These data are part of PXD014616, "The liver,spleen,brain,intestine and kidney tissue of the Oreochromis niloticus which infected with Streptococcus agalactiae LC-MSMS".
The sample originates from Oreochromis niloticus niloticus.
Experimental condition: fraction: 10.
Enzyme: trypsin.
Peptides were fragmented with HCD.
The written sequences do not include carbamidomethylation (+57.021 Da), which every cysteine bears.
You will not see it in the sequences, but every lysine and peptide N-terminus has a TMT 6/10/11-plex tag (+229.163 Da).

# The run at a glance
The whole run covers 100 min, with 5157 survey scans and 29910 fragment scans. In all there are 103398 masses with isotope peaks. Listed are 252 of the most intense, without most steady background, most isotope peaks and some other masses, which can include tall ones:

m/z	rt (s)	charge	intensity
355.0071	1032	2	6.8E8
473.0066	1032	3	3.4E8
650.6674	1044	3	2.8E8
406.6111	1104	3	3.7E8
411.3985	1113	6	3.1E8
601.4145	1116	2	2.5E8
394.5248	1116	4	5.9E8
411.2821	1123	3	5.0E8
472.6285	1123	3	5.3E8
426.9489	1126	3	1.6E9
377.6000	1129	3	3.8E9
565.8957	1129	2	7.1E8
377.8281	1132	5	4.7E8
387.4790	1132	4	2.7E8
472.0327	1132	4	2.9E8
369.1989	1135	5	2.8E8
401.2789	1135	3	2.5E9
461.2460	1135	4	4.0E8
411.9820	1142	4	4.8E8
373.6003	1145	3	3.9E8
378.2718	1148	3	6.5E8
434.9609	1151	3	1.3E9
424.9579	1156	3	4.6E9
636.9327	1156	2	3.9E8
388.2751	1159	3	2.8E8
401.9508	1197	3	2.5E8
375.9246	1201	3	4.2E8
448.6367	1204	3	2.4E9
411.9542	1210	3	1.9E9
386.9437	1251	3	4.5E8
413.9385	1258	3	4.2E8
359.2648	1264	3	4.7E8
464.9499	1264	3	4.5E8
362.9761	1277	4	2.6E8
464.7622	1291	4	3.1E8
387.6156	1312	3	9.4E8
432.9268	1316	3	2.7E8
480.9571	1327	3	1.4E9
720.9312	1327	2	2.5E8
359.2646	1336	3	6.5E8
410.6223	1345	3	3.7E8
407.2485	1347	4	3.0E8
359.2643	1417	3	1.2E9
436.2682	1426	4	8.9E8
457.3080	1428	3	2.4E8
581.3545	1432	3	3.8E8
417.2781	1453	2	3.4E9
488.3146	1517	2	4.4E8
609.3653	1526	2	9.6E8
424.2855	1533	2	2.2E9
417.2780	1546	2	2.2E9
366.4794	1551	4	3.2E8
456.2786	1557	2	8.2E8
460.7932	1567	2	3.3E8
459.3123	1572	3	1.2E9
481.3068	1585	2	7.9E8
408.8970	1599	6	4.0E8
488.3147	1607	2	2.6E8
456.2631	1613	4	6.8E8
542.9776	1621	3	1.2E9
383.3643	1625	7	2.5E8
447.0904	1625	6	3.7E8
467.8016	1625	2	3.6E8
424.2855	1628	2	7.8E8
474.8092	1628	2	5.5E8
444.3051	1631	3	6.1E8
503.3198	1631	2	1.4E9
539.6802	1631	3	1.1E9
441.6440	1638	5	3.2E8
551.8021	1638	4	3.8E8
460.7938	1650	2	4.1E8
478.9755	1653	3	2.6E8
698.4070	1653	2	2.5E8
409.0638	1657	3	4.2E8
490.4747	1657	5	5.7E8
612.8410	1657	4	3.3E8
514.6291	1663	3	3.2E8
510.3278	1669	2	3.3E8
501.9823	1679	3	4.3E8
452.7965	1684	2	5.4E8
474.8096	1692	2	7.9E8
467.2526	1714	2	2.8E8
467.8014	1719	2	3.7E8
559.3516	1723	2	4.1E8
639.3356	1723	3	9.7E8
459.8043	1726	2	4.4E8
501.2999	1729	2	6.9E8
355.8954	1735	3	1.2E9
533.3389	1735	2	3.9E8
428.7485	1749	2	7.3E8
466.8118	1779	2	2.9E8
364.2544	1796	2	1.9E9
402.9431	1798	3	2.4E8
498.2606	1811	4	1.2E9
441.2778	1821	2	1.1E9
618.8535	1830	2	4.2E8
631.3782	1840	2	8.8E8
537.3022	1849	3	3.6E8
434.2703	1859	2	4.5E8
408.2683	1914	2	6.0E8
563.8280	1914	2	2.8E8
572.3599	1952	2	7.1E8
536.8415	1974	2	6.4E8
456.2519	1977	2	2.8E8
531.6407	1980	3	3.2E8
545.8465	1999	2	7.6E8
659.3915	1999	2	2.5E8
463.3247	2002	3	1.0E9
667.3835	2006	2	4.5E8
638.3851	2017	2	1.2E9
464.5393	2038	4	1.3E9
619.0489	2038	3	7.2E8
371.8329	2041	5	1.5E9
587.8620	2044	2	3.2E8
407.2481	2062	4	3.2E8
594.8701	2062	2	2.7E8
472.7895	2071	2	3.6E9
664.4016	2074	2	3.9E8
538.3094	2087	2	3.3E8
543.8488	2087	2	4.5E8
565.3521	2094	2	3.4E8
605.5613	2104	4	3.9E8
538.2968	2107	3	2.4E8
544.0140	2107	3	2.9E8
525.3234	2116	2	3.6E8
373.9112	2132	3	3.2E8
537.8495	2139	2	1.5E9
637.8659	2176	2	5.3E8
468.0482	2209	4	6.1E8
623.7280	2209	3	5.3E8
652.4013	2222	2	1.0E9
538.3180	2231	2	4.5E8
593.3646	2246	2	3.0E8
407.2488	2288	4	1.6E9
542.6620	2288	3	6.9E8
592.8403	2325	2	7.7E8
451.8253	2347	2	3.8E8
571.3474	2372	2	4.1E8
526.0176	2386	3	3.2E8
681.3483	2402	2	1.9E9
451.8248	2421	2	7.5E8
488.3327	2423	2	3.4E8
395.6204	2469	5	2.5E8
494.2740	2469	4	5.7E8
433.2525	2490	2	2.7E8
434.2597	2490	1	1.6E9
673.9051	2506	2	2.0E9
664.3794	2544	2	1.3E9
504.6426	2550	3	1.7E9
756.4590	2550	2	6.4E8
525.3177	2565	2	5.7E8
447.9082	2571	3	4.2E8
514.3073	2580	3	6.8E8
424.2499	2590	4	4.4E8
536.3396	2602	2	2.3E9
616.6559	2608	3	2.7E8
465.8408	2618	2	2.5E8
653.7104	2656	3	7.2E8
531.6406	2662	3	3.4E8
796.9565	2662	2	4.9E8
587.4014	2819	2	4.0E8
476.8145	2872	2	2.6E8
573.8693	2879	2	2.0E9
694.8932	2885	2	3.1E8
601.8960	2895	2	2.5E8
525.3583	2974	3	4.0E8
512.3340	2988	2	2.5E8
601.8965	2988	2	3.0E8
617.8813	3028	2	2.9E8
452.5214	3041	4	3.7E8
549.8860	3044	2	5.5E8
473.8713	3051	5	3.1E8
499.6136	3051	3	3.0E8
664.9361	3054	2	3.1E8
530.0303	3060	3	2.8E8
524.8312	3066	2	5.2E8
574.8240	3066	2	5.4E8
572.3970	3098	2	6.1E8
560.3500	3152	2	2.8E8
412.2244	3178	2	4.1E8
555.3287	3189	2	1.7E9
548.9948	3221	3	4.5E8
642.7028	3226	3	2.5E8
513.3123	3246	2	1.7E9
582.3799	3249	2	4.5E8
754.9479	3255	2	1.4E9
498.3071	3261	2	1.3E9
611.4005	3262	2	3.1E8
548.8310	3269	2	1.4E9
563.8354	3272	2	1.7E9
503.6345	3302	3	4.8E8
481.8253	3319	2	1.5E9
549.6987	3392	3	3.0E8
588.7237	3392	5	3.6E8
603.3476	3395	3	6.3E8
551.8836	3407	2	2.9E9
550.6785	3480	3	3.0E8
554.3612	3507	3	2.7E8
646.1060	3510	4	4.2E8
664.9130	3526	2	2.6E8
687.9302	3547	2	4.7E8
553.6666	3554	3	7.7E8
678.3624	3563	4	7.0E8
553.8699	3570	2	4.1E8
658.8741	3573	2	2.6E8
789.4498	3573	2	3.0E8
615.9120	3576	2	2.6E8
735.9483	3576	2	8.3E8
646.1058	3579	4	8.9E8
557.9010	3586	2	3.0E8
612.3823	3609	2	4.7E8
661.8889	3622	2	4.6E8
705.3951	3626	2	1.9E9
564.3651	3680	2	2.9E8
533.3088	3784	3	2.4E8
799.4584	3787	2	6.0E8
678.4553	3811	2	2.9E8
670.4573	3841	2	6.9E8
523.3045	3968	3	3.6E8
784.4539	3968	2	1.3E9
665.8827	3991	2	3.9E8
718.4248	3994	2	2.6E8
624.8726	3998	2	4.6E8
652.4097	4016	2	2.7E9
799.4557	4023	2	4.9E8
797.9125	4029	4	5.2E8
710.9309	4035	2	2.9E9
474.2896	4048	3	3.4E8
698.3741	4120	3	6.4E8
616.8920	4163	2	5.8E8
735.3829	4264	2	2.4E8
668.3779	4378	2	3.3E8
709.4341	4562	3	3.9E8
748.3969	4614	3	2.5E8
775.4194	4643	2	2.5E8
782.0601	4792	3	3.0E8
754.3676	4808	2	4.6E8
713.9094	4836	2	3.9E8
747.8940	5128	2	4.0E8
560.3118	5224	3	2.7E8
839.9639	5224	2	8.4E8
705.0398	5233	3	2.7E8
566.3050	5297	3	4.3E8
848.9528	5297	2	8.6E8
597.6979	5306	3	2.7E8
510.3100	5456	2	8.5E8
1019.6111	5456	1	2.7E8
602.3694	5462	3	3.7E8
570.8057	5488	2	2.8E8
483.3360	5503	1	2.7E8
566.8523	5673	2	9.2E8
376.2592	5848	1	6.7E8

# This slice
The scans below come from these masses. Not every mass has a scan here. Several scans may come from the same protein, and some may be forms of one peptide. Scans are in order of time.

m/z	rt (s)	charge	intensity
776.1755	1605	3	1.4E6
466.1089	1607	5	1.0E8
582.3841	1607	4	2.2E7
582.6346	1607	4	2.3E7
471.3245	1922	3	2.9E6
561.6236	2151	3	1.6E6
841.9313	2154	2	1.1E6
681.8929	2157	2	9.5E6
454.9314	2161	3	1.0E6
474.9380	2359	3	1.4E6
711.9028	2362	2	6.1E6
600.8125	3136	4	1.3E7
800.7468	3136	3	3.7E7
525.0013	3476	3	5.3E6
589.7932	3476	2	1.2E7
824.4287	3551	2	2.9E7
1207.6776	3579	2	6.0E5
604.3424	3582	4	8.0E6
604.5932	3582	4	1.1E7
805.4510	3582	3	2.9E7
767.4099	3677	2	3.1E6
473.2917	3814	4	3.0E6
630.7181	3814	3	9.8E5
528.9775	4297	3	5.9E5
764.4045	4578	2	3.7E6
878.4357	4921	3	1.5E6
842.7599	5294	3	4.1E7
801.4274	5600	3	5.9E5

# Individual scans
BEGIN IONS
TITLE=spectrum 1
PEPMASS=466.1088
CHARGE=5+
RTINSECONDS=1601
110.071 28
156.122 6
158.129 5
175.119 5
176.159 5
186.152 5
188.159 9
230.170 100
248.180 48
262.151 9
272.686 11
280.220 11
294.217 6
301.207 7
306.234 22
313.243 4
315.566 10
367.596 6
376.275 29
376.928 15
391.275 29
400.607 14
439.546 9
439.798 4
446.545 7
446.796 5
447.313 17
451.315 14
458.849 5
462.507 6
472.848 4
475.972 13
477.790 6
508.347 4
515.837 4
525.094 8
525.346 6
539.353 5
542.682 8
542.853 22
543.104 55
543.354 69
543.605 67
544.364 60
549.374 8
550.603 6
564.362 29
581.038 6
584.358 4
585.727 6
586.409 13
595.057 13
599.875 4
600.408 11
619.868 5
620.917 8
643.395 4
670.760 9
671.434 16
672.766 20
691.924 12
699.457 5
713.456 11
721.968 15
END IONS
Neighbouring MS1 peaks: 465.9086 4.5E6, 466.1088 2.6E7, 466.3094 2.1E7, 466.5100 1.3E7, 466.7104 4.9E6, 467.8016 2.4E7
Interpreted peaks: 230.170 is tag ion | 272.686 is y3 2+ | 294.217 is b1 2+ | 315.566 is b2 3+ | 376.275 is y1 | 376.928 is b4 3+ | 400.607 is b5 3+ | 447.313 is y2 | 451.315 is y4 2+ | 462.507 is prec-H2O 5+ | 472.848 is b2 2+ | 475.972 is b7 3+ | 515.837 is y5 2+ | 544.364 is y3 | 564.362 is y6 2+ | 584.358 is PEK internal | 595.057 is b8 3+ | 599.875 is y7 2+ | 600.408 is b5 2+ | 643.395 is y8 2+ | 691.924 is y9 2+ | 713.456 is b7 2+
Assignment: KKPSAPEKPAK
Match confidence: very strong
From: Activated RNA polymerase II transcriptional coactivator p15 (sub1b, I3K8U8)

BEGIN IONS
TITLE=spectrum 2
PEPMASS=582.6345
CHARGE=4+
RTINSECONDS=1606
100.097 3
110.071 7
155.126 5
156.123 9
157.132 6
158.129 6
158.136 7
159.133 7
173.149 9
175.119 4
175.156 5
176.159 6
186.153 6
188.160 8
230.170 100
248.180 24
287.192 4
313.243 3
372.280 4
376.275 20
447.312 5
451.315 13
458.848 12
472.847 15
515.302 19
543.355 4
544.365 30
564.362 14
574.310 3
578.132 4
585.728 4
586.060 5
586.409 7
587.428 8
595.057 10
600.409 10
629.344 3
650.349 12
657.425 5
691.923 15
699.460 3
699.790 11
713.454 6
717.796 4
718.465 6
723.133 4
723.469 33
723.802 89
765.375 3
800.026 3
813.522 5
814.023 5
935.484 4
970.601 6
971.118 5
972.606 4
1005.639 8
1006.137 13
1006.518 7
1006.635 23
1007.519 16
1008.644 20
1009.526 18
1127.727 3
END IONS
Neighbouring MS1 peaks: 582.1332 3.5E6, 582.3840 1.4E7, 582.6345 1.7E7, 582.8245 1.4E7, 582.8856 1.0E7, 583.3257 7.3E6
Interpreted peaks: 230.170 is tag ion | 376.275 is y1 | 447.312 is y2 | 451.315 is y4 2+ | 472.847 is b2 2+ | 544.365 is y3 | 564.362 is y6 2+ | 578.132 is prec-NH3 4+ | 587.428 is b1 | 595.057 is b8 3+ | 600.409 is b5 2+ | 691.923 is y9 2+ | 713.454 is b7 2+ | 1127.727 is y6
Assignment: KKPSAPEKPAK picked at isotope +1
Match confidence: very strong
From: Activated RNA polymerase II transcriptional coactivator p15 (sub1b, I3K8U8)

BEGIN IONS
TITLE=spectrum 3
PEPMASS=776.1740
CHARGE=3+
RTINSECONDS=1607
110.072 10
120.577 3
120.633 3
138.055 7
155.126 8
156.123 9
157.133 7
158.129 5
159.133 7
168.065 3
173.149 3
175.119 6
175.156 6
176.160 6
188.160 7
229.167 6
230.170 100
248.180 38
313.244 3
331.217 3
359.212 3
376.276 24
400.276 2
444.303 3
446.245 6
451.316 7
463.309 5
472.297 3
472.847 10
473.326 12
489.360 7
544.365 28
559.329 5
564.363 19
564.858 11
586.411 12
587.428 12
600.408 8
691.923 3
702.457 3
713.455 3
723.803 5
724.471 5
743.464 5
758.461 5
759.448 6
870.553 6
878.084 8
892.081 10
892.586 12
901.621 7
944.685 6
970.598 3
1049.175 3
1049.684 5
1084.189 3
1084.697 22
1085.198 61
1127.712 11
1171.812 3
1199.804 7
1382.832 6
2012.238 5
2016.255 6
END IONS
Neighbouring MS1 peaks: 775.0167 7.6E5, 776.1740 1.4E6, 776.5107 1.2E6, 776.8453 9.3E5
The same neutral mass as scan 1, at another charge and at about the same time. Recurring here: scan 1's b2 2+, b5 2+, b7 2+, y1, y3, y4 2+, y6 2+ and y9 2+.
Interpreted peaks: 230.170 is tag ion | 376.276 is y1 | 451.316 is y4 2+ | 472.847 is b2 2+ | 544.365 is y3 | 564.363 is y6 2+ | 587.428 is b1 | 600.408 is b5 2+ | 691.923 is y9 2+ | 713.455 is b7 2+ | 870.553 is y10 2+ | 892.081 is b8 2+ | 892.586 is b8 2+ M+1 | 901.621 is y4 | 944.685 is b2 | 1127.712 is y6 | 1171.812 is a5 | 1199.804 is b5 | 1382.832 is y9
Assignment: KKPSAPEKPAK
Match confidence: very strong
From: Activated RNA polymerase II transcriptional coactivator p15 (sub1b, I3K8U8)

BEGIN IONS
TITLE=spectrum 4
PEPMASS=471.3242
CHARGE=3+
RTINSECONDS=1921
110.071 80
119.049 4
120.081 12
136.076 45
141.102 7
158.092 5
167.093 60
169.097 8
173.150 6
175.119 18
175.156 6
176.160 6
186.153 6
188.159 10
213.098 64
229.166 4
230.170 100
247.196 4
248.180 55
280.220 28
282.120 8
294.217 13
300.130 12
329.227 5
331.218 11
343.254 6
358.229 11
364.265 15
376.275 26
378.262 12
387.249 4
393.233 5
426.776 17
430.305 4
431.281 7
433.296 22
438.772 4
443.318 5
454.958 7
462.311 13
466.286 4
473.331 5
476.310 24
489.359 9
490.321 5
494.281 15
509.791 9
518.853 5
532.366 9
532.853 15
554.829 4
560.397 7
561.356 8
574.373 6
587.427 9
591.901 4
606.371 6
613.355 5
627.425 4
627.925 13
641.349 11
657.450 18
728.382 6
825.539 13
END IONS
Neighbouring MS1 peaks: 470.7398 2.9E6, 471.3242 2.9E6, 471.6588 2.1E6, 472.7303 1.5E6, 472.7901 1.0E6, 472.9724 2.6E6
Interpreted peaks: 230.170 is tag ion | 294.217 is b1 2+ | 329.227 is y4 2+ | 376.275 is y1 | 378.262 is b3 2+ | 462.311 is b5 2+ | 489.359 is y2 | 518.853 is b6 2+ | 560.397 is y3 | 587.427 is b1 | 657.450 is y4 | 825.539 is y6
Assignment: KPAPALK
Match confidence: strong
From: DNA topoisomerase 2 (TOP2B, A0A669BKC2)

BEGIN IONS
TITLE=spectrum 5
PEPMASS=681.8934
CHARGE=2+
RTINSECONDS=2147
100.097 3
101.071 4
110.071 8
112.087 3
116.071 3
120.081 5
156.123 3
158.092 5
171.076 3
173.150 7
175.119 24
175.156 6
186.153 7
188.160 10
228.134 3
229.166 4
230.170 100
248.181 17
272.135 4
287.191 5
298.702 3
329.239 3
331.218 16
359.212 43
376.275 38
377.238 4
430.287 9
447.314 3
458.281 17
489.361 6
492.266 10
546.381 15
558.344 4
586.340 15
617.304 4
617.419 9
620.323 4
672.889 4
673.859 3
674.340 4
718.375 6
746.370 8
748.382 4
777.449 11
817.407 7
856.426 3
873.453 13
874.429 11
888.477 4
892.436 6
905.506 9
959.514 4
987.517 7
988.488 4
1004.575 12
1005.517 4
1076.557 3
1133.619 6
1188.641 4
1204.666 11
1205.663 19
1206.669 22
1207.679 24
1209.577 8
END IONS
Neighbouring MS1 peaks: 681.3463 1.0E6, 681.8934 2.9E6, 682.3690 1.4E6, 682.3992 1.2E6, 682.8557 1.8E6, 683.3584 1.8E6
Interpreted peaks: 101.071 is imm(Q) | 230.170 is tag ion | 331.218 is a1 | 359.212 is b1 | 376.275 is y1 | 430.287 is a2 | 458.281 is b2 | 489.361 is y2 | 546.381 is y3 | 558.344 is a3 | 586.340 is b3 | 617.419 is y4 | 672.889 is prec-H2O 2+ | 718.375 is a4 | 746.370 is b4 | 777.449 is y5 | 817.407 is b5 | 856.426 is b6-H2O | 874.429 is b6 | 888.477 is y6-NH3 | 905.506 is y6 | 959.514 is a7 | 987.517 is b7 | 1004.575 is y7
Assignment: EVQCAGLK
Match confidence: very strong
From: Complement component C7 (c7b, I3K4P3)

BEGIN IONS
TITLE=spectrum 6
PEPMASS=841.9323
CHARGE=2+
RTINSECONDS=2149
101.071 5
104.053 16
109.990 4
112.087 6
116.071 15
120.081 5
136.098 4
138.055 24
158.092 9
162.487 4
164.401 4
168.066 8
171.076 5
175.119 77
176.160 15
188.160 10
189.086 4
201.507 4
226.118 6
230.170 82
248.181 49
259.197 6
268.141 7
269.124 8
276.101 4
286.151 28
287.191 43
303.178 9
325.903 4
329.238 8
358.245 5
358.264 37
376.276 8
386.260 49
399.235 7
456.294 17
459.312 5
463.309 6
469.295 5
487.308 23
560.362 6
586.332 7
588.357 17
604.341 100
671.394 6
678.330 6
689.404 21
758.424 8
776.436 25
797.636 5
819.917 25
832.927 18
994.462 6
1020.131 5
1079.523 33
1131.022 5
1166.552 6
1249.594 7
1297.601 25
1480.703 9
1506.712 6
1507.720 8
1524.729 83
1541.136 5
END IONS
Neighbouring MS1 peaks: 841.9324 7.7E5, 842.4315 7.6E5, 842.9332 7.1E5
Interpreted peaks: 101.071 is imm(Q) | 104.053 is imm(M) | 112.087 is imm(R-NH3) | 158.092 is y1-NH3 | 171.076 is TS-H2O internal | 175.119 is y1 | 189.086 is TS internal | 230.170 is tag ion | 259.197 is a1 | 276.101 is SMG internal | 286.151 is y2-NH3 | 287.191 is b1 | 303.178 is y2 | 358.264 is a2 | 386.260 is b2 | 399.235 is y3-NH3 | 459.312 is a3 | 469.295 is b3-H2O | 487.308 is b3 | 560.362 is a4 | 586.332 is y5-H2O | 588.357 is b4 | 604.341 is y5 | 671.394 is b5-H2O | 689.404 is b5 | 758.424 is b6-H2O | 776.436 is b6 | 832.927 is prec-H2O 2+ | 994.462 is y9 | 1079.523 is b9 | 1166.552 is b10 | 1249.594 is b11-H2O | 1297.601 is y12
Assignment: GVTTTSMGDSTIQR
Match confidence: very strong
From: Trimeric autotransporter adhesin YadA-like head domain-containing protein (A0A669E7J8)

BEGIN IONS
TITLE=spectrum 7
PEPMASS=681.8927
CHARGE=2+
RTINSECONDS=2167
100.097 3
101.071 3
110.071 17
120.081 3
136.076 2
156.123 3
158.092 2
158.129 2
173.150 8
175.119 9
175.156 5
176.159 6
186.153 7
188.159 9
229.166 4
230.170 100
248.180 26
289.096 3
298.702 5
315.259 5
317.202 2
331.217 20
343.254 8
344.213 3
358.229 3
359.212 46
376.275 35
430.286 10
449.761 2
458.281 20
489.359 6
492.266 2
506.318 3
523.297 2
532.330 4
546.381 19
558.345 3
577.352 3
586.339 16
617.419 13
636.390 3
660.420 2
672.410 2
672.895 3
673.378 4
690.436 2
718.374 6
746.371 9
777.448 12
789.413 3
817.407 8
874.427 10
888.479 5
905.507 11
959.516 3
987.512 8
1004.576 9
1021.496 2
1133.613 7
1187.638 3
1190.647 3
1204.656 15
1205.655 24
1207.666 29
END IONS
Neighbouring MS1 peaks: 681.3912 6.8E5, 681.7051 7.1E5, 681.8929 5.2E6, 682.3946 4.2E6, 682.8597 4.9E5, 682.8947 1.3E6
Same precursor as scan 5 and at about the same time. The peaks in common include scan 5's b7, y1, y2, y3, y4, y5, y6 and y7.
Interpreted peaks: 101.071 is imm(Q) | 230.170 is tag ion | 289.096 is QC internal | 331.217 is a1 | 359.212 is b1 | 376.275 is y1 | 430.286 is a2 | 458.281 is b2 | 489.359 is y2 | 546.381 is y3 | 558.345 is a3 | 586.339 is b3 | 617.419 is y4 | 672.895 is prec-H2O 2+ | 673.378 is prec-NH3 2+ | 718.374 is a4 | 746.371 is b4 | 777.448 is y5 | 789.413 is a5 | 817.407 is b5 | 874.427 is b6 | 888.479 is y6-NH3 | 905.507 is y6 | 959.516 is a7 | 987.512 is b7 | 1004.576 is y7
Assignment: EVQCAGLK
Match confidence: very strong
From: Complement component C7 (c7b, I3K4P3)

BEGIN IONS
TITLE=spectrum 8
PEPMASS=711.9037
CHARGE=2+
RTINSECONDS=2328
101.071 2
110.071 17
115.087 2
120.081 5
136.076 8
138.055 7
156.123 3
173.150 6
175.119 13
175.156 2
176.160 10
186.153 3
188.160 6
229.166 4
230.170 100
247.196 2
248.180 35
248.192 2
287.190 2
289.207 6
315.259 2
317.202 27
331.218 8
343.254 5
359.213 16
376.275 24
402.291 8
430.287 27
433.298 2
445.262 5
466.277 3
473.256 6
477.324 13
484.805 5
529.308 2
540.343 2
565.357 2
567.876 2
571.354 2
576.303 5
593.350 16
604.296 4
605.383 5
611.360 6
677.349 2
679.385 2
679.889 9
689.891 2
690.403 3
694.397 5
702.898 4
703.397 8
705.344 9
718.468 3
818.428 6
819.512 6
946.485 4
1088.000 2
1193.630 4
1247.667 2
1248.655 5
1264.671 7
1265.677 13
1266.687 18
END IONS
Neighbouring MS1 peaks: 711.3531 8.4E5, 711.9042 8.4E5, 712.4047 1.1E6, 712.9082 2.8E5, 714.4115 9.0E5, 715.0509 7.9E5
Interpreted peaks: 101.071 is imm(Q) | 230.170 is tag ion | 331.218 is a1 | 359.213 is b1 | 376.275 is y1 | 445.262 is a2 | 473.256 is b2 | 477.324 is y2 | 576.303 is a3 | 604.296 is b3 | 605.383 is y3 | 677.349 is a4 | 702.898 is prec-H2O 2+ | 703.397 is prec-NH3 2+ | 705.344 is b4 | 718.468 is y4 | 818.428 is b5 | 819.512 is y5 | 946.485 is b6
Assignment: ENMTLQTK
Match confidence: very strong
From: DNA topoisomerase 2 (TOP2B, A0A669BKC2)

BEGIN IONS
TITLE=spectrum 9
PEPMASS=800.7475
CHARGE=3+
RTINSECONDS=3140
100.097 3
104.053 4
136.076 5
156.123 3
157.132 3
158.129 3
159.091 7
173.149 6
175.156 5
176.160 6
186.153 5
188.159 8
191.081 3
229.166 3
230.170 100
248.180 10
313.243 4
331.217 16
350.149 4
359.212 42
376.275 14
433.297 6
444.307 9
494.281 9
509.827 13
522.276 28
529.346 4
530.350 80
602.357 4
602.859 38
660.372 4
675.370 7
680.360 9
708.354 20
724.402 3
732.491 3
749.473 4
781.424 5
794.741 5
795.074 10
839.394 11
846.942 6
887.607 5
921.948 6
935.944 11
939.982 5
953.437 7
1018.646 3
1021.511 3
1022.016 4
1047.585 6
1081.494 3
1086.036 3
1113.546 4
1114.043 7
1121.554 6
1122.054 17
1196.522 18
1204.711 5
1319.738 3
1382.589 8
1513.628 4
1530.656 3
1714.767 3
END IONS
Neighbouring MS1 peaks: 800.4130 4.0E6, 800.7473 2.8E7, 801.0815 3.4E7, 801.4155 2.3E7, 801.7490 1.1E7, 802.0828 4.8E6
Interpreted peaks: 104.053 is imm(M) | 136.076 is imm(Y) | 159.091 is imm(W) | 230.170 is tag ion | 331.217 is a1 | 350.149 is YW internal | 359.212 is b1 | 376.275 is y1 | 433.297 is y2 | 444.307 is y4 2+ | 494.281 is a2 | 509.827 is y5 2+ | 522.276 is b2 | 530.350 is y3 | 602.859 is y7 2+ | 660.372 is y8 2+ | 675.370 is GEMK internal | 680.360 is a3 | 708.354 is b3 | 724.402 is y9 2+ | 781.424 is y10 2+ | 794.741 is prec-H2O 3+ | 795.074 is prec-NH3 3+ | 839.394 is b4 | 846.942 is y11 2+ | 887.607 is y4 | 935.944 is b11 2+ | 939.982 is y12 2+ | 953.437 is b5 | 1018.646 is y5 | 1021.511 is y13 2+ | 1022.016 is y13 2+ M+1 | 1081.494 is b6 | 1196.522 is b7 | 1204.711 is y7 | 1319.738 is y8 | 1382.589 is b9 | 1513.628 is b10
Assignment: EYWMNQDGEMKPGK
Match confidence: very strong
From: Activated RNA polymerase II transcriptional coactivator p15 (sub1b, I3K8U8)

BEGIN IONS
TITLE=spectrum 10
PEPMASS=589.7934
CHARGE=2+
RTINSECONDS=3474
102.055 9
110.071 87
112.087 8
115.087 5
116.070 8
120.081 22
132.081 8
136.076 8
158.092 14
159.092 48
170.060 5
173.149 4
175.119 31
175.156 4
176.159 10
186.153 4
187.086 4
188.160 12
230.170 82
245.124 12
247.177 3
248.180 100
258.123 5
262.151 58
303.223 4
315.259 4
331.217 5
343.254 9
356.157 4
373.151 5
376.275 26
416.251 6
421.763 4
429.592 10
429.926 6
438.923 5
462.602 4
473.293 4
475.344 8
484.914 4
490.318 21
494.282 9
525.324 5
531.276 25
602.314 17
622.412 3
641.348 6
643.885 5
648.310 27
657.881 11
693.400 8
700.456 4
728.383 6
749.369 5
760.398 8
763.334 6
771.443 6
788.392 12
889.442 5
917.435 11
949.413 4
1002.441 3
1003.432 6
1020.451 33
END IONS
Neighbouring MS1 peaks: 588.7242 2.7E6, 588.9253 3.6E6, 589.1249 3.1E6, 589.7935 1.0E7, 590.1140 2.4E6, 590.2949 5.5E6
Interpreted peaks: 102.055 is imm(E) | 112.087 is imm(R-NH3) | 158.092 is y1-NH3 | 159.092 is imm(W) | 175.119 is y1 | 230.170 is tag ion | 245.124 is y2-NH3 | 262.151 is y2 | 373.151 is DAW internal | 416.251 is b1 | 531.276 is b2 | 602.314 is b3 | 648.310 is y5 | 760.398 is a4 | 763.334 is y6 | 788.392 is b4 | 889.442 is a5 | 917.435 is b5
Assignment: WDAWESR
Match confidence: very strong
From: Acyl-CoA binding domain containing 7 (ACBD7, A0A669B8N9)

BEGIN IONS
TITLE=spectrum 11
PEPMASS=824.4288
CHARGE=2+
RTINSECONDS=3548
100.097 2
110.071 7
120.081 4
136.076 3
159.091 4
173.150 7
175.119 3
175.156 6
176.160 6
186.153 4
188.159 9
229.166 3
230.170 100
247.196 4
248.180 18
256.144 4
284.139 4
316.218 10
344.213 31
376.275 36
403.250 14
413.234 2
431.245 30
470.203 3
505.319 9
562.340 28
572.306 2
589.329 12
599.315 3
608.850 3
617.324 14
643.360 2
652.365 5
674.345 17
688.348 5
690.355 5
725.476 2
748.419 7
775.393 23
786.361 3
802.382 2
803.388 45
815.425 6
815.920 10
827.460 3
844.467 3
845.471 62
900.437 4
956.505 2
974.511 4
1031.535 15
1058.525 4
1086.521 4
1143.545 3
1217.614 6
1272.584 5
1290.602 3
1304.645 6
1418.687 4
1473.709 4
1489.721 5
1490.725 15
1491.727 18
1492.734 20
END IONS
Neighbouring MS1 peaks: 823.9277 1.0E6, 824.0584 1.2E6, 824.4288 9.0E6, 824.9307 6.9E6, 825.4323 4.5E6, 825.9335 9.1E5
Interpreted peaks: 159.091 is imm(W) | 230.170 is tag ion | 256.144 is PW-CO internal | 284.139 is PW internal | 316.218 is a1 | 344.213 is b1 | 376.275 is y1 | 403.250 is a2 | 413.234 is b2-H2O | 431.245 is b2 | 470.203 is WGEP internal | 505.319 is y2 | 562.340 is y3 | 589.329 is a3 | 599.315 is b3-H2O | 617.324 is b3 | 674.345 is b4 | 748.419 is y4 | 775.393 is a5 | 786.361 is b5-NH3 | 803.388 is b5 | 815.425 is prec-H2O 2+ | 815.920 is prec-NH3 2+ | 827.460 is y5-H2O | 845.471 is y5 | 900.437 is b6 | 956.505 is y6-H2O | 974.511 is y6 | 1031.535 is y7 | 1058.525 is a7 | 1086.521 is b7 | 1143.545 is b8 | 1217.614 is y8 | 1272.584 is b9 | 1304.645 is y9
Assignment: NSWGEPWGEK
Match confidence: very strong
From: Cathepsin Z (CTSZ, A0A669DE61)

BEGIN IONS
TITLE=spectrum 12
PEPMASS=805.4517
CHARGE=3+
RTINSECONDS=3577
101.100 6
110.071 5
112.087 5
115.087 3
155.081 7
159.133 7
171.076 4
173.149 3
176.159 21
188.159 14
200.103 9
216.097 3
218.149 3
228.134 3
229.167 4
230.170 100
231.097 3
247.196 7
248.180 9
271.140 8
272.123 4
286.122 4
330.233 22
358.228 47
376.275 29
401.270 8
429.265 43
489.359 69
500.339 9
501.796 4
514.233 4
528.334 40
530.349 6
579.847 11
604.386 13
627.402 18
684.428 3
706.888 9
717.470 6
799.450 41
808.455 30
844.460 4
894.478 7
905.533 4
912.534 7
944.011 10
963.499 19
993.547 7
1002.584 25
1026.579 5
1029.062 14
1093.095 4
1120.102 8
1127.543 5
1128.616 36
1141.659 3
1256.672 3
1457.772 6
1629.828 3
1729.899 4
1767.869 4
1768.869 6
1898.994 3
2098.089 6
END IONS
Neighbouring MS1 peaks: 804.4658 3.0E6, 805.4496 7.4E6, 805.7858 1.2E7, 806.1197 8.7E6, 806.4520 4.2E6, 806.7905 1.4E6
Interpreted peaks: 112.087 is imm(R-NH3) | 155.081 is PG internal | 216.097 is NT internal | 228.134 is IN internal | 230.170 is tag ion | 231.097 is TE internal | 272.123 is VGD internal | 286.122 is PGM internal | 330.233 is a1 | 358.228 is b1 | 376.275 is y1 | 401.270 is a2 | 429.265 is b2 | 489.359 is y2 | 500.339 is a3 | 501.796 is y7 2+ | 514.233 is PGMLD internal | 528.334 is b3 | 579.847 is y8 2+ | 604.386 is y3 | 627.402 is b4 | 684.428 is b5 | 706.888 is b11 2+ | 717.470 is y4 | 799.450 is b6 | 808.455 is y12 2+ | 894.478 is y14 2+ | 905.533 is y6 | 912.534 is b7 | 944.011 is y15 2+ | 963.499 is b16 2+ | 993.547 is y16 2+ | 1002.584 is y7 | 1026.579 is b8 | 1029.062 is y17 2+ | 1141.659 is y8-NH3 | 1256.672 is b10
Assignment: QAVVGDINTERPGMLDLK
Match confidence: very strong
From: Acyl-CoA binding domain containing 7 (ACBD7, A0A669B8N9)

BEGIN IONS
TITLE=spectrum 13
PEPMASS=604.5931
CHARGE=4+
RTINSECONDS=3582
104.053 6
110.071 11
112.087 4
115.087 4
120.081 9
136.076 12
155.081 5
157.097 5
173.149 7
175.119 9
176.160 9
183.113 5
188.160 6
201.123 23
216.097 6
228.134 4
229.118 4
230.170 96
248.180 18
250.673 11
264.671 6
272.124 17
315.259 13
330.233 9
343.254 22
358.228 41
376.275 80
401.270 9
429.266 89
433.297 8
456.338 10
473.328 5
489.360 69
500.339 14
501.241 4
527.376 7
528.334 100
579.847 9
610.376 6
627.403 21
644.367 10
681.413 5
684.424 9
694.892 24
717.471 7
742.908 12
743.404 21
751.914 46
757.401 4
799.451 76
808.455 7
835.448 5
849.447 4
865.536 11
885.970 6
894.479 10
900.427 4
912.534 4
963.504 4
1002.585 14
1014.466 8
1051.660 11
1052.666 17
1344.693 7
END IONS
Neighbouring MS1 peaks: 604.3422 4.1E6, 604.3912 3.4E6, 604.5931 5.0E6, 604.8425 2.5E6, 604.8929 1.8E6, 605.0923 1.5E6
Interpreted peaks: 104.053 is imm(M) | 112.087 is imm(R-NH3) | 155.081 is PG internal | 157.097 is VG internal | 201.123 is DI-CO internal | 216.097 is NT internal | 228.134 is IN internal | 229.118 is DI internal | 230.170 is tag ion | 272.124 is VGD internal | 330.233 is a1 | 358.228 is b1 | 376.275 is y1 | 401.270 is a2 | 429.266 is b2 | 489.360 is y2 | 500.339 is a3 | 501.241 is NTER internal | 528.334 is b3 | 579.847 is y8 2+ | 610.376 is b4-NH3 | 627.403 is b4 | 644.367 is y9 2+ | 684.424 is b5 | 694.892 is y10 2+ | 717.471 is y4 | 742.908 is y11-H2O 2+ | 743.404 is y11-NH3 2+ | 751.914 is y11 2+ | 799.451 is b6 | 808.455 is y12 2+ | 849.447 is b14 2+ | 885.970 is y14-NH3 2+ | 894.479 is y14 2+ | 912.534 is b7 | 963.504 is b16 2+ | 1002.585 is y7
Assignment: QAVVGDINTERPGMLDLK picked at isotope +1
Match confidence: very strong
From: Acyl-CoA binding domain containing 7 (ACBD7, A0A669B8N9)

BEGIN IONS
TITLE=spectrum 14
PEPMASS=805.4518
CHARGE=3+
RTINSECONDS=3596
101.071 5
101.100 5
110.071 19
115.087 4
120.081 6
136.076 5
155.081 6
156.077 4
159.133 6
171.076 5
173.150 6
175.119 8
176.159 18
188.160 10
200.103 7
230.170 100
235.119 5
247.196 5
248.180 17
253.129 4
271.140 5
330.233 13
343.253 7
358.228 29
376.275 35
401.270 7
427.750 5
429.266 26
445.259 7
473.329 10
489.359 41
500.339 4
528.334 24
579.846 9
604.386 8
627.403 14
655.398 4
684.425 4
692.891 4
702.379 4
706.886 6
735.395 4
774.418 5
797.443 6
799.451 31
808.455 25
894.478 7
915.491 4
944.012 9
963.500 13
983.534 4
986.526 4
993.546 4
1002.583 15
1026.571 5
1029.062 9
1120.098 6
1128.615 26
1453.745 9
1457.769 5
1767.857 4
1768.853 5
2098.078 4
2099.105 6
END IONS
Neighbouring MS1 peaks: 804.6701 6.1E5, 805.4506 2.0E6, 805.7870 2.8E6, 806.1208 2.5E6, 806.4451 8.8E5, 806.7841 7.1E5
Same precursor as scan 12 and at about the same time. The peaks in common include scan 12's y3, y7, y8 2+, y12 2+, y14 2+, y15 2+, y16 2+ and y17 2+.
Interpreted peaks: 101.071 is imm(Q) | 155.081 is PG internal | 230.170 is tag ion | 330.233 is a1 | 358.228 is b1 | 376.275 is y1 | 401.270 is a2 | 429.266 is b2 | 489.359 is y2 | 500.339 is a3 | 528.334 is b3 | 579.846 is y8 2+ | 604.386 is y3 | 627.403 is b4 | 684.425 is b5 | 706.886 is b11 2+ | 799.451 is b6 | 808.455 is y12 2+ | 894.478 is y14 2+ | 944.012 is y15 2+ | 963.500 is b16 2+ | 993.546 is y16 2+ | 1002.583 is y7 | 1026.571 is b8 | 1029.062 is y17 2+
Assignment: QAVVGDINTERPGMLDLK
Match confidence: very strong
From: Acyl-CoA binding domain containing 7 (ACBD7, A0A669B8N9)

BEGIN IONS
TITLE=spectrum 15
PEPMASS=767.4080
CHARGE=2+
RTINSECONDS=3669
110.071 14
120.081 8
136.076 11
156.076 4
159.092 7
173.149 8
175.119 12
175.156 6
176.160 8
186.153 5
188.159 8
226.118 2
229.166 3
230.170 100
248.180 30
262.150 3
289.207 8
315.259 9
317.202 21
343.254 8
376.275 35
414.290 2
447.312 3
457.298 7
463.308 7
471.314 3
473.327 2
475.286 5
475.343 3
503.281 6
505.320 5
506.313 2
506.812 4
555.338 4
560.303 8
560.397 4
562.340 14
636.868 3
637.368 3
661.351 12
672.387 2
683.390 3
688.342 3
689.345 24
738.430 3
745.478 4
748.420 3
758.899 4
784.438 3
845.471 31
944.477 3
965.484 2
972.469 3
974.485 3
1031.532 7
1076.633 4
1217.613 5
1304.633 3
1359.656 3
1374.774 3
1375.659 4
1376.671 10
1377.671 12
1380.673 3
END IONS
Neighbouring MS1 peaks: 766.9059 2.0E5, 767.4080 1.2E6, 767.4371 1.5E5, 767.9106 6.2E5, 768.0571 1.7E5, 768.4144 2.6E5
Compared with scan 11, the neutral mass is about 114.04 Da lighter. Recurring here: scan 11's y1, y2, y3, y4, y5, y7 and y8. Shifted by that mass: that scan's b2 to 317.202 (b1 here), b3 to 503.281 (b2 here), b4 to 560.303 (b3 here), b5 to 689.345 (b4 here), b7 to 972.469 (b6 here).
Interpreted peaks: 159.092 is imm(W) | 230.170 is tag ion | 289.207 is a1 | 317.202 is b1 | 376.275 is y1 | 475.286 is a2 | 503.281 is b2 | 505.320 is y2 | 560.303 is b3 | 562.340 is y3 | 661.351 is a4 | 689.345 is b4 | 748.420 is y4 | 758.899 is prec-NH3 2+ | 845.471 is y5 | 944.477 is a6 | 972.469 is b6 | 1031.532 is y7 | 1217.613 is y8
Assignment: SWGEPWGEK
Match confidence: very strong
From: Cathepsin Z (CTSZ, A0A669DE61)

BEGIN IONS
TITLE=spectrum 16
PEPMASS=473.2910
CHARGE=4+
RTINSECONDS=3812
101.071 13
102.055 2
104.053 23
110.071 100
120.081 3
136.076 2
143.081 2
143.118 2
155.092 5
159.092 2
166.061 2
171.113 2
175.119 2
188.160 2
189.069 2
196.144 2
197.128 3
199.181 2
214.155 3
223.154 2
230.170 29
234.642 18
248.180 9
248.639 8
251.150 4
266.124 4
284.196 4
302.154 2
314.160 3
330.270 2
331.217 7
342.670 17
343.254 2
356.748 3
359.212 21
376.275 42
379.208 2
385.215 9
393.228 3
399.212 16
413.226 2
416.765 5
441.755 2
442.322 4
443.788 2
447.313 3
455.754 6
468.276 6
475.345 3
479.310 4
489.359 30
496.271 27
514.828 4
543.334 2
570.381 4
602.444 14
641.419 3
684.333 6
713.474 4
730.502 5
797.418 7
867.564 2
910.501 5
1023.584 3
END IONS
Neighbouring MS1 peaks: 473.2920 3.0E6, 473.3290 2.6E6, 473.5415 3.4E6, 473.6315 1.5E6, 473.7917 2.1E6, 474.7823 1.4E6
Interpreted peaks: 101.071 is imm(Q) | 102.055 is imm(E) | 104.053 is imm(M) | 110.071 is imm(H) | 143.118 is GL-CO internal | 171.113 is GL internal | 189.069 is MG internal | 223.154 is LH-CO internal | 230.170 is tag ion | 248.639 is b2 2+ | 251.150 is LH internal | 266.124 is HQ internal | 284.196 is GLL internal | 302.154 is MGL internal | 314.160 is b3 2+ | 331.217 is a1 | 342.670 is b4 2+ | 359.212 is b1 | 376.275 is y1 | 379.208 is LHQ internal | 399.212 is b5 2+ | 455.754 is b6 2+ | 468.276 is a2 | 489.359 is y2 | 496.271 is b2 | 602.444 is y3 | 684.333 is b4 | 713.474 is y4-NH3 | 730.502 is y4 | 797.418 is b5 | 867.564 is y5 | 910.501 is b6 | 1023.584 is b7
Assignment: EHMGLLLHQLLK
Match confidence: strong
Close rivals: EHMGLLLHQLIK (very weak)
I/L variants: identical fragment masses.
From: Eukaryotic translation initiation factor 4 gamma, 1a (EIF4G1, A0A669DQA1)

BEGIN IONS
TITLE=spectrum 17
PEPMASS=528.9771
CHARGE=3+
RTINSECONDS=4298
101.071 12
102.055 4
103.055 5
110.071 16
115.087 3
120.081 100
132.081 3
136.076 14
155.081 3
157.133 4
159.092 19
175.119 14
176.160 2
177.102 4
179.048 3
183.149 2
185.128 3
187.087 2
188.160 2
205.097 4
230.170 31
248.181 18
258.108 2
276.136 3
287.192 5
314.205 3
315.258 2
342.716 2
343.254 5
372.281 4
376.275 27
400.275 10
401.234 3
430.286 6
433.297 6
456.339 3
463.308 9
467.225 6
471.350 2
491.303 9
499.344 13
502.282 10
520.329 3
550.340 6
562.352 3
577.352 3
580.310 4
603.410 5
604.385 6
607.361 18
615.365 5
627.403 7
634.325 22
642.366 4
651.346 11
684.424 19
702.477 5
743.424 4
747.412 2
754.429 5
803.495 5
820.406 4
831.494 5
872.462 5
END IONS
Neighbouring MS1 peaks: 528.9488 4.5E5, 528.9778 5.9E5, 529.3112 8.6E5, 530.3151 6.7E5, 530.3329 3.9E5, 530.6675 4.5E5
Interpreted peaks: 101.071 is imm(Q) | 120.081 is imm(F) | 177.102 is GF-CO internal | 205.097 is GF internal | 230.170 is tag ion | 287.192 is b1 | 372.281 is a2 | 376.275 is y1 | 400.275 is b2 | 463.308 is y2 | 471.350 is a3 | 499.344 is b3 | 550.340 is y3 | 607.361 is y4 | 627.403 is b4 | 684.424 is b5 | 754.429 is y5 | 803.495 is a6 | 831.494 is b6
Assignment: GLVQGFFGSSK
Match confidence: very strong
From: Nidogen 1 (NID1, I3JV27)

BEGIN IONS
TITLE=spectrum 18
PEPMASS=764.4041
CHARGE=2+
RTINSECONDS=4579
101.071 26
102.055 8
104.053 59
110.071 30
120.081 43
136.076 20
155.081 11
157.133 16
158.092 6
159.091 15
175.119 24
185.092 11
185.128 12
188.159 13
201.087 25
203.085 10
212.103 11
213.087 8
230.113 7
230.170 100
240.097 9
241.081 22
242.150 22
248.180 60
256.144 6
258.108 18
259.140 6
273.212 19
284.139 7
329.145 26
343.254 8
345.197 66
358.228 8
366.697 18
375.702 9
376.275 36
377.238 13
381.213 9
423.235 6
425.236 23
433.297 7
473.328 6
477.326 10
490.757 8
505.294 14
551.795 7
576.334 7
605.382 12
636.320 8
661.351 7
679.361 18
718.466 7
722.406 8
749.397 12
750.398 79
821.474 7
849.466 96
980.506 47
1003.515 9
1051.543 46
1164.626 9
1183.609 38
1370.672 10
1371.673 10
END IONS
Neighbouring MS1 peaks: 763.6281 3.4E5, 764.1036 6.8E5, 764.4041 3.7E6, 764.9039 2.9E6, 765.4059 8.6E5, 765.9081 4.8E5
Interpreted peaks: 102.055 is imm(E) | 120.081 is imm(F) | 158.092 is y1-NH3 | 175.119 is y1 | 230.170 is tag ion | 259.140 is y2-NH3 | 345.197 is b1 | 423.235 is y3 | 636.320 is b4 | 749.397 is b5 | 1183.609 is y11
Assignment: N[Deamidated]GFSIIGGEFTR
Match confidence: moderate
From: Nidogen 1 (NID1, I3JV27), if the peptide is right

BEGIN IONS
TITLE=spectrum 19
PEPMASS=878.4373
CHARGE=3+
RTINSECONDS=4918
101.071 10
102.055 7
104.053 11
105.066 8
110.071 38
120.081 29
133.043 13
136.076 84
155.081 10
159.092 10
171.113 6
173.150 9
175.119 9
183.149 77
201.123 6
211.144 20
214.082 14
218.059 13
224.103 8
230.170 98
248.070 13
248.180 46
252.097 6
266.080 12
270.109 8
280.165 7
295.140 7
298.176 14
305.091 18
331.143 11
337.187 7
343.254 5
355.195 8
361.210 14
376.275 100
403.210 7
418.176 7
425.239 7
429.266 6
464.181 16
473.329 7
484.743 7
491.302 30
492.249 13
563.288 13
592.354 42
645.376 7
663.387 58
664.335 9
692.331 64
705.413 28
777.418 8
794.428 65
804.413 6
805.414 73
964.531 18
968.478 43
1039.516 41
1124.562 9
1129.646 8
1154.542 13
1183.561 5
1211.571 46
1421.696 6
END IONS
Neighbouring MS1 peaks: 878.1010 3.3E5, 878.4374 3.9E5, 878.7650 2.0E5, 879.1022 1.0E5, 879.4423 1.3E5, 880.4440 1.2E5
Interpreted peaks: 102.055 is imm(E) | 104.053 is imm(M) | 133.043 is imm(C(cam)) | 136.076 is imm(Y) | 155.081 is GP internal | 171.113 is GI internal | 183.149 is PI-CO internal | 201.123 is IS internal | 211.144 is PI internal | 218.059 is CG internal | 230.170 is tag ion | 248.070 is SC internal | 270.109 is N[Deamidated]GP internal | 280.165 is PIS-H2O internal | 298.176 is PIS internal | 305.091 is SCG internal | 331.143 is CGI internal | 355.195 is GPIS internal | 361.210 is b1 | 376.275 is y1 | 418.176 is ISCG internal | 491.302 is y2 | 492.249 is b2 | 563.288 is b3 | 592.354 is y3 | 645.376 is y4-H2O | 663.387 is y4 | 664.335 is a4 | 692.331 is b4 | 777.418 is a5 | 794.428 is y5 | 805.414 is b5 | 964.531 is y7 | 968.478 is b6 | 1039.516 is b7 | 1124.562 is y8 | 1154.542 is b8 | 1183.561 is a9 | 1211.571 is b9 | 1421.696 is b11
Assignment: MMAEIYAN[Deamidated]GPISCGIMATDK picked at isotope +1
Match confidence: strong
From: Cathepsin Z (CTSZ, A0A669DE61)

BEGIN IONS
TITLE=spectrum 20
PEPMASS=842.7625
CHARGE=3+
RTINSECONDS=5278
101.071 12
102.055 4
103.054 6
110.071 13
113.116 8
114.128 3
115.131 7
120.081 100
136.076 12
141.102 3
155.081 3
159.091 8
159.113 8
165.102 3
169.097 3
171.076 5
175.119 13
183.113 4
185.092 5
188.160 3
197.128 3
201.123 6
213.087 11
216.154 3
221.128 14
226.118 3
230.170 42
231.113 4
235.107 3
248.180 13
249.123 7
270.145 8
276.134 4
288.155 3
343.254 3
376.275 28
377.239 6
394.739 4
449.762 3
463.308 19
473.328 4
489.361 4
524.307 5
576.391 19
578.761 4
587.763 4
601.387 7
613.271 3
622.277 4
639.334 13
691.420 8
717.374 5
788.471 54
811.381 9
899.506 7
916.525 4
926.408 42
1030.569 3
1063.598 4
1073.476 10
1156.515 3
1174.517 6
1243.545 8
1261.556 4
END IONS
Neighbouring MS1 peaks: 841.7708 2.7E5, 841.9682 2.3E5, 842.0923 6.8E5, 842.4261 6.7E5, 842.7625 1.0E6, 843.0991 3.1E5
Interpreted peaks: 101.071 is imm(Q) | 120.081 is imm(F) | 183.113 is VT-H2O internal | 185.092 is PD-CO internal | 201.123 is VT internal | 213.087 is PD internal | 221.128 is FT-CO internal | 226.118 is QP internal | 230.170 is tag ion | 231.113 is FT-H2O internal | 249.123 is FT internal | 270.145 is TSV-H2O internal | 276.134 is FQ internal | 288.155 is TSV internal | 376.275 is y1 | 377.239 is b1 | 394.739 is y5 2+ | 449.762 is y6-H2O 2+ | 463.308 is y2 | 524.307 is b2 | 576.391 is y3 | 639.334 is b3 | 691.420 is y4 | 788.471 is y5 | 811.381 is b5 | 899.506 is y6-NH3 | 916.525 is y6 | 926.408 is b6 | 1063.598 is y7 | 1073.476 is b7 | 1156.515 is b8-H2O | 1174.517 is b8 | 1243.545 is b9-H2O | 1261.556 is b9
Assignment: FFDGDDFTSVTFQPDLSK picked at isotope +2
Match confidence: very strong
From: DNA topoisomerase 2 (TOP2B, A0A669BKC2)

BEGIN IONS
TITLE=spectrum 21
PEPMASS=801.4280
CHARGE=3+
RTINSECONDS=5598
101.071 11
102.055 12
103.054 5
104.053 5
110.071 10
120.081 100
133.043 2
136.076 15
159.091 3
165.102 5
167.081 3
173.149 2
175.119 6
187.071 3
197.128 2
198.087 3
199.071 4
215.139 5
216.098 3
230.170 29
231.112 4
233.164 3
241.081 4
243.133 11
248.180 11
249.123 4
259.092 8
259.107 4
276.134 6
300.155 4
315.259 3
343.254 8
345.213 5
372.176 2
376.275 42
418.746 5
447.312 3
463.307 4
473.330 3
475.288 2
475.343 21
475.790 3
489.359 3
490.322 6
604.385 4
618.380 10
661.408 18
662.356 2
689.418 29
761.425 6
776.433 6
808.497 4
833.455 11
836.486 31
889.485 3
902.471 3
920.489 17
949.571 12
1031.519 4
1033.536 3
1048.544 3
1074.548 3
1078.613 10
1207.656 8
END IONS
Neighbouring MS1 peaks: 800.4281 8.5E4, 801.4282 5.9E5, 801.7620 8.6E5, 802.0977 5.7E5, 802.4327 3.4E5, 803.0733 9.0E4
Interpreted peaks: 101.071 is imm(Q) | 102.055 is imm(E) | 120.081 is imm(F) | 187.071 is GE internal | 198.087 is QS-H2O internal | 215.139 is LE-CO internal | 216.098 is QS internal | 230.170 is tag ion | 241.081 is EE-H2O internal | 243.133 is LE internal | 259.092 is EE internal | 276.134 is FQ internal | 315.259 is a1 | 343.254 is b1 | 372.176 is LEE internal | 376.275 is y1 | 475.343 is y2 | 490.322 is b2 | 604.385 is y3 | 618.380 is b3 | 661.408 is y4 | 689.418 is b4 | 776.433 is y5 | 808.497 is a5 | 833.455 is y6 | 836.486 is b5 | 902.471 is y7-H2O | 920.489 is y7 | 949.571 is b6 | 1031.519 is y8-NH3 | 1048.544 is y8 | 1078.613 is b7 | 1207.656 is b8
Assignment: LFQAFLEEFQSGDGEVK
Match confidence: very strong
From: DNA replication licensing factor MCM6 (MCM6, I3KF26)

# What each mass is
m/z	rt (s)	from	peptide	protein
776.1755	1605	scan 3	KKPSAPEKPAK	sub1b
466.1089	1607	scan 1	KKPSAPEKPAK	sub1b
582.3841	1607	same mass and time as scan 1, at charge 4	KKPSAPEKPAK	sub1b
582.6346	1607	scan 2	KKPSAPEKPAK picked at isotope +1	sub1b
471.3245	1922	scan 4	KPAPALK	TOP2B
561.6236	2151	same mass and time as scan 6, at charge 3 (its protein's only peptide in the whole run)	GVTTTSMGDSTIQR	Trimeric autotransporter adhesin YadA-like head domain-containing protein (A0A669E7J8) (rests on one peptide)
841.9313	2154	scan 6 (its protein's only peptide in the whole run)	GVTTTSMGDSTIQR	Trimeric autotransporter adhesin YadA-like head domain-containing protein (A0A669E7J8) (rests on one peptide)
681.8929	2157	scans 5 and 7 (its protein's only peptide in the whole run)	EVQCAGLK	c7b (rests on one peptide)
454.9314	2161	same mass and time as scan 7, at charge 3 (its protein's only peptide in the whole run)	EVQCAGLK	c7b (rests on one peptide)
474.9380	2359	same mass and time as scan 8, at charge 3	ENMTLQTK	TOP2B
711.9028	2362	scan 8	ENMTLQTK	TOP2B
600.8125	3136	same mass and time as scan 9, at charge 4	EYWMNQDGEMKPGK	sub1b
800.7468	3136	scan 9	EYWMNQDGEMKPGK	sub1b
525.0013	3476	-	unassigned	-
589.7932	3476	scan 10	WDAWESR	ACBD7
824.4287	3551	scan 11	NSWGEPWGEK	CTSZ
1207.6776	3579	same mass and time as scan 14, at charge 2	QAVVGDINTERPGMLDLK	ACBD7
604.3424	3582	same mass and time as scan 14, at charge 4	QAVVGDINTERPGMLDLK	ACBD7
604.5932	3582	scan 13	QAVVGDINTERPGMLDLK picked at isotope +1	ACBD7
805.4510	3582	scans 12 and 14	QAVVGDINTERPGMLDLK	ACBD7
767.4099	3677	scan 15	SWGEPWGEK	CTSZ
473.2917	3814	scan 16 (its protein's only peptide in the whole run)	EHMGLLLHQLLK	EIF4G1 (rests on one peptide)
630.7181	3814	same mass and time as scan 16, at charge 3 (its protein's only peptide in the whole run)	EHMGLLLHQLLK	EIF4G1 (rests on one peptide)
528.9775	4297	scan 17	GLVQGFFGSSK	NID1
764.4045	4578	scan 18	N[Deamidated]GFSIIGGEFTR (uncertain)	NID1, if the peptide is right
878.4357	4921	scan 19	MMAEIYAN[Deamidated]GPISCGIMATDK picked at isotope +1	CTSZ
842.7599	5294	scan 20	FFDGDDFTSVTFQPDLSK picked at isotope +2	TOP2B
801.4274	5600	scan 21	LFQAFLEEFQSGDGEVK	MCM6

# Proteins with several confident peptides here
- Scans 1, 2, 3 and 9: 2 peptides of Activated RNA polymerase II transcriptional coactivator p15 (sub1b, I3K8U8). These scans cover residues 27-37 and 85-98 of its 125 residues.
- Scans 4, 8 and 20: 3 peptides of DNA topoisomerase 2 (TOP2B, A0A669BKC2). These scans cover residues 215-232, 386-393 and 1516-1522 of its 1568 residues.
- Scans 10, 12, 13 and 14: 2 peptides of Acyl-CoA binding domain containing 7 (ACBD7, A0A669B8N9). These scans cover residues 35-52 and 57-63 of its 88 residues.
- Scans 11, 15 and 19: 3 peptides of Cathepsin Z (CTSZ, A0A669DE61). These scans cover residues 197-216 and 256-265 of its 303 residues.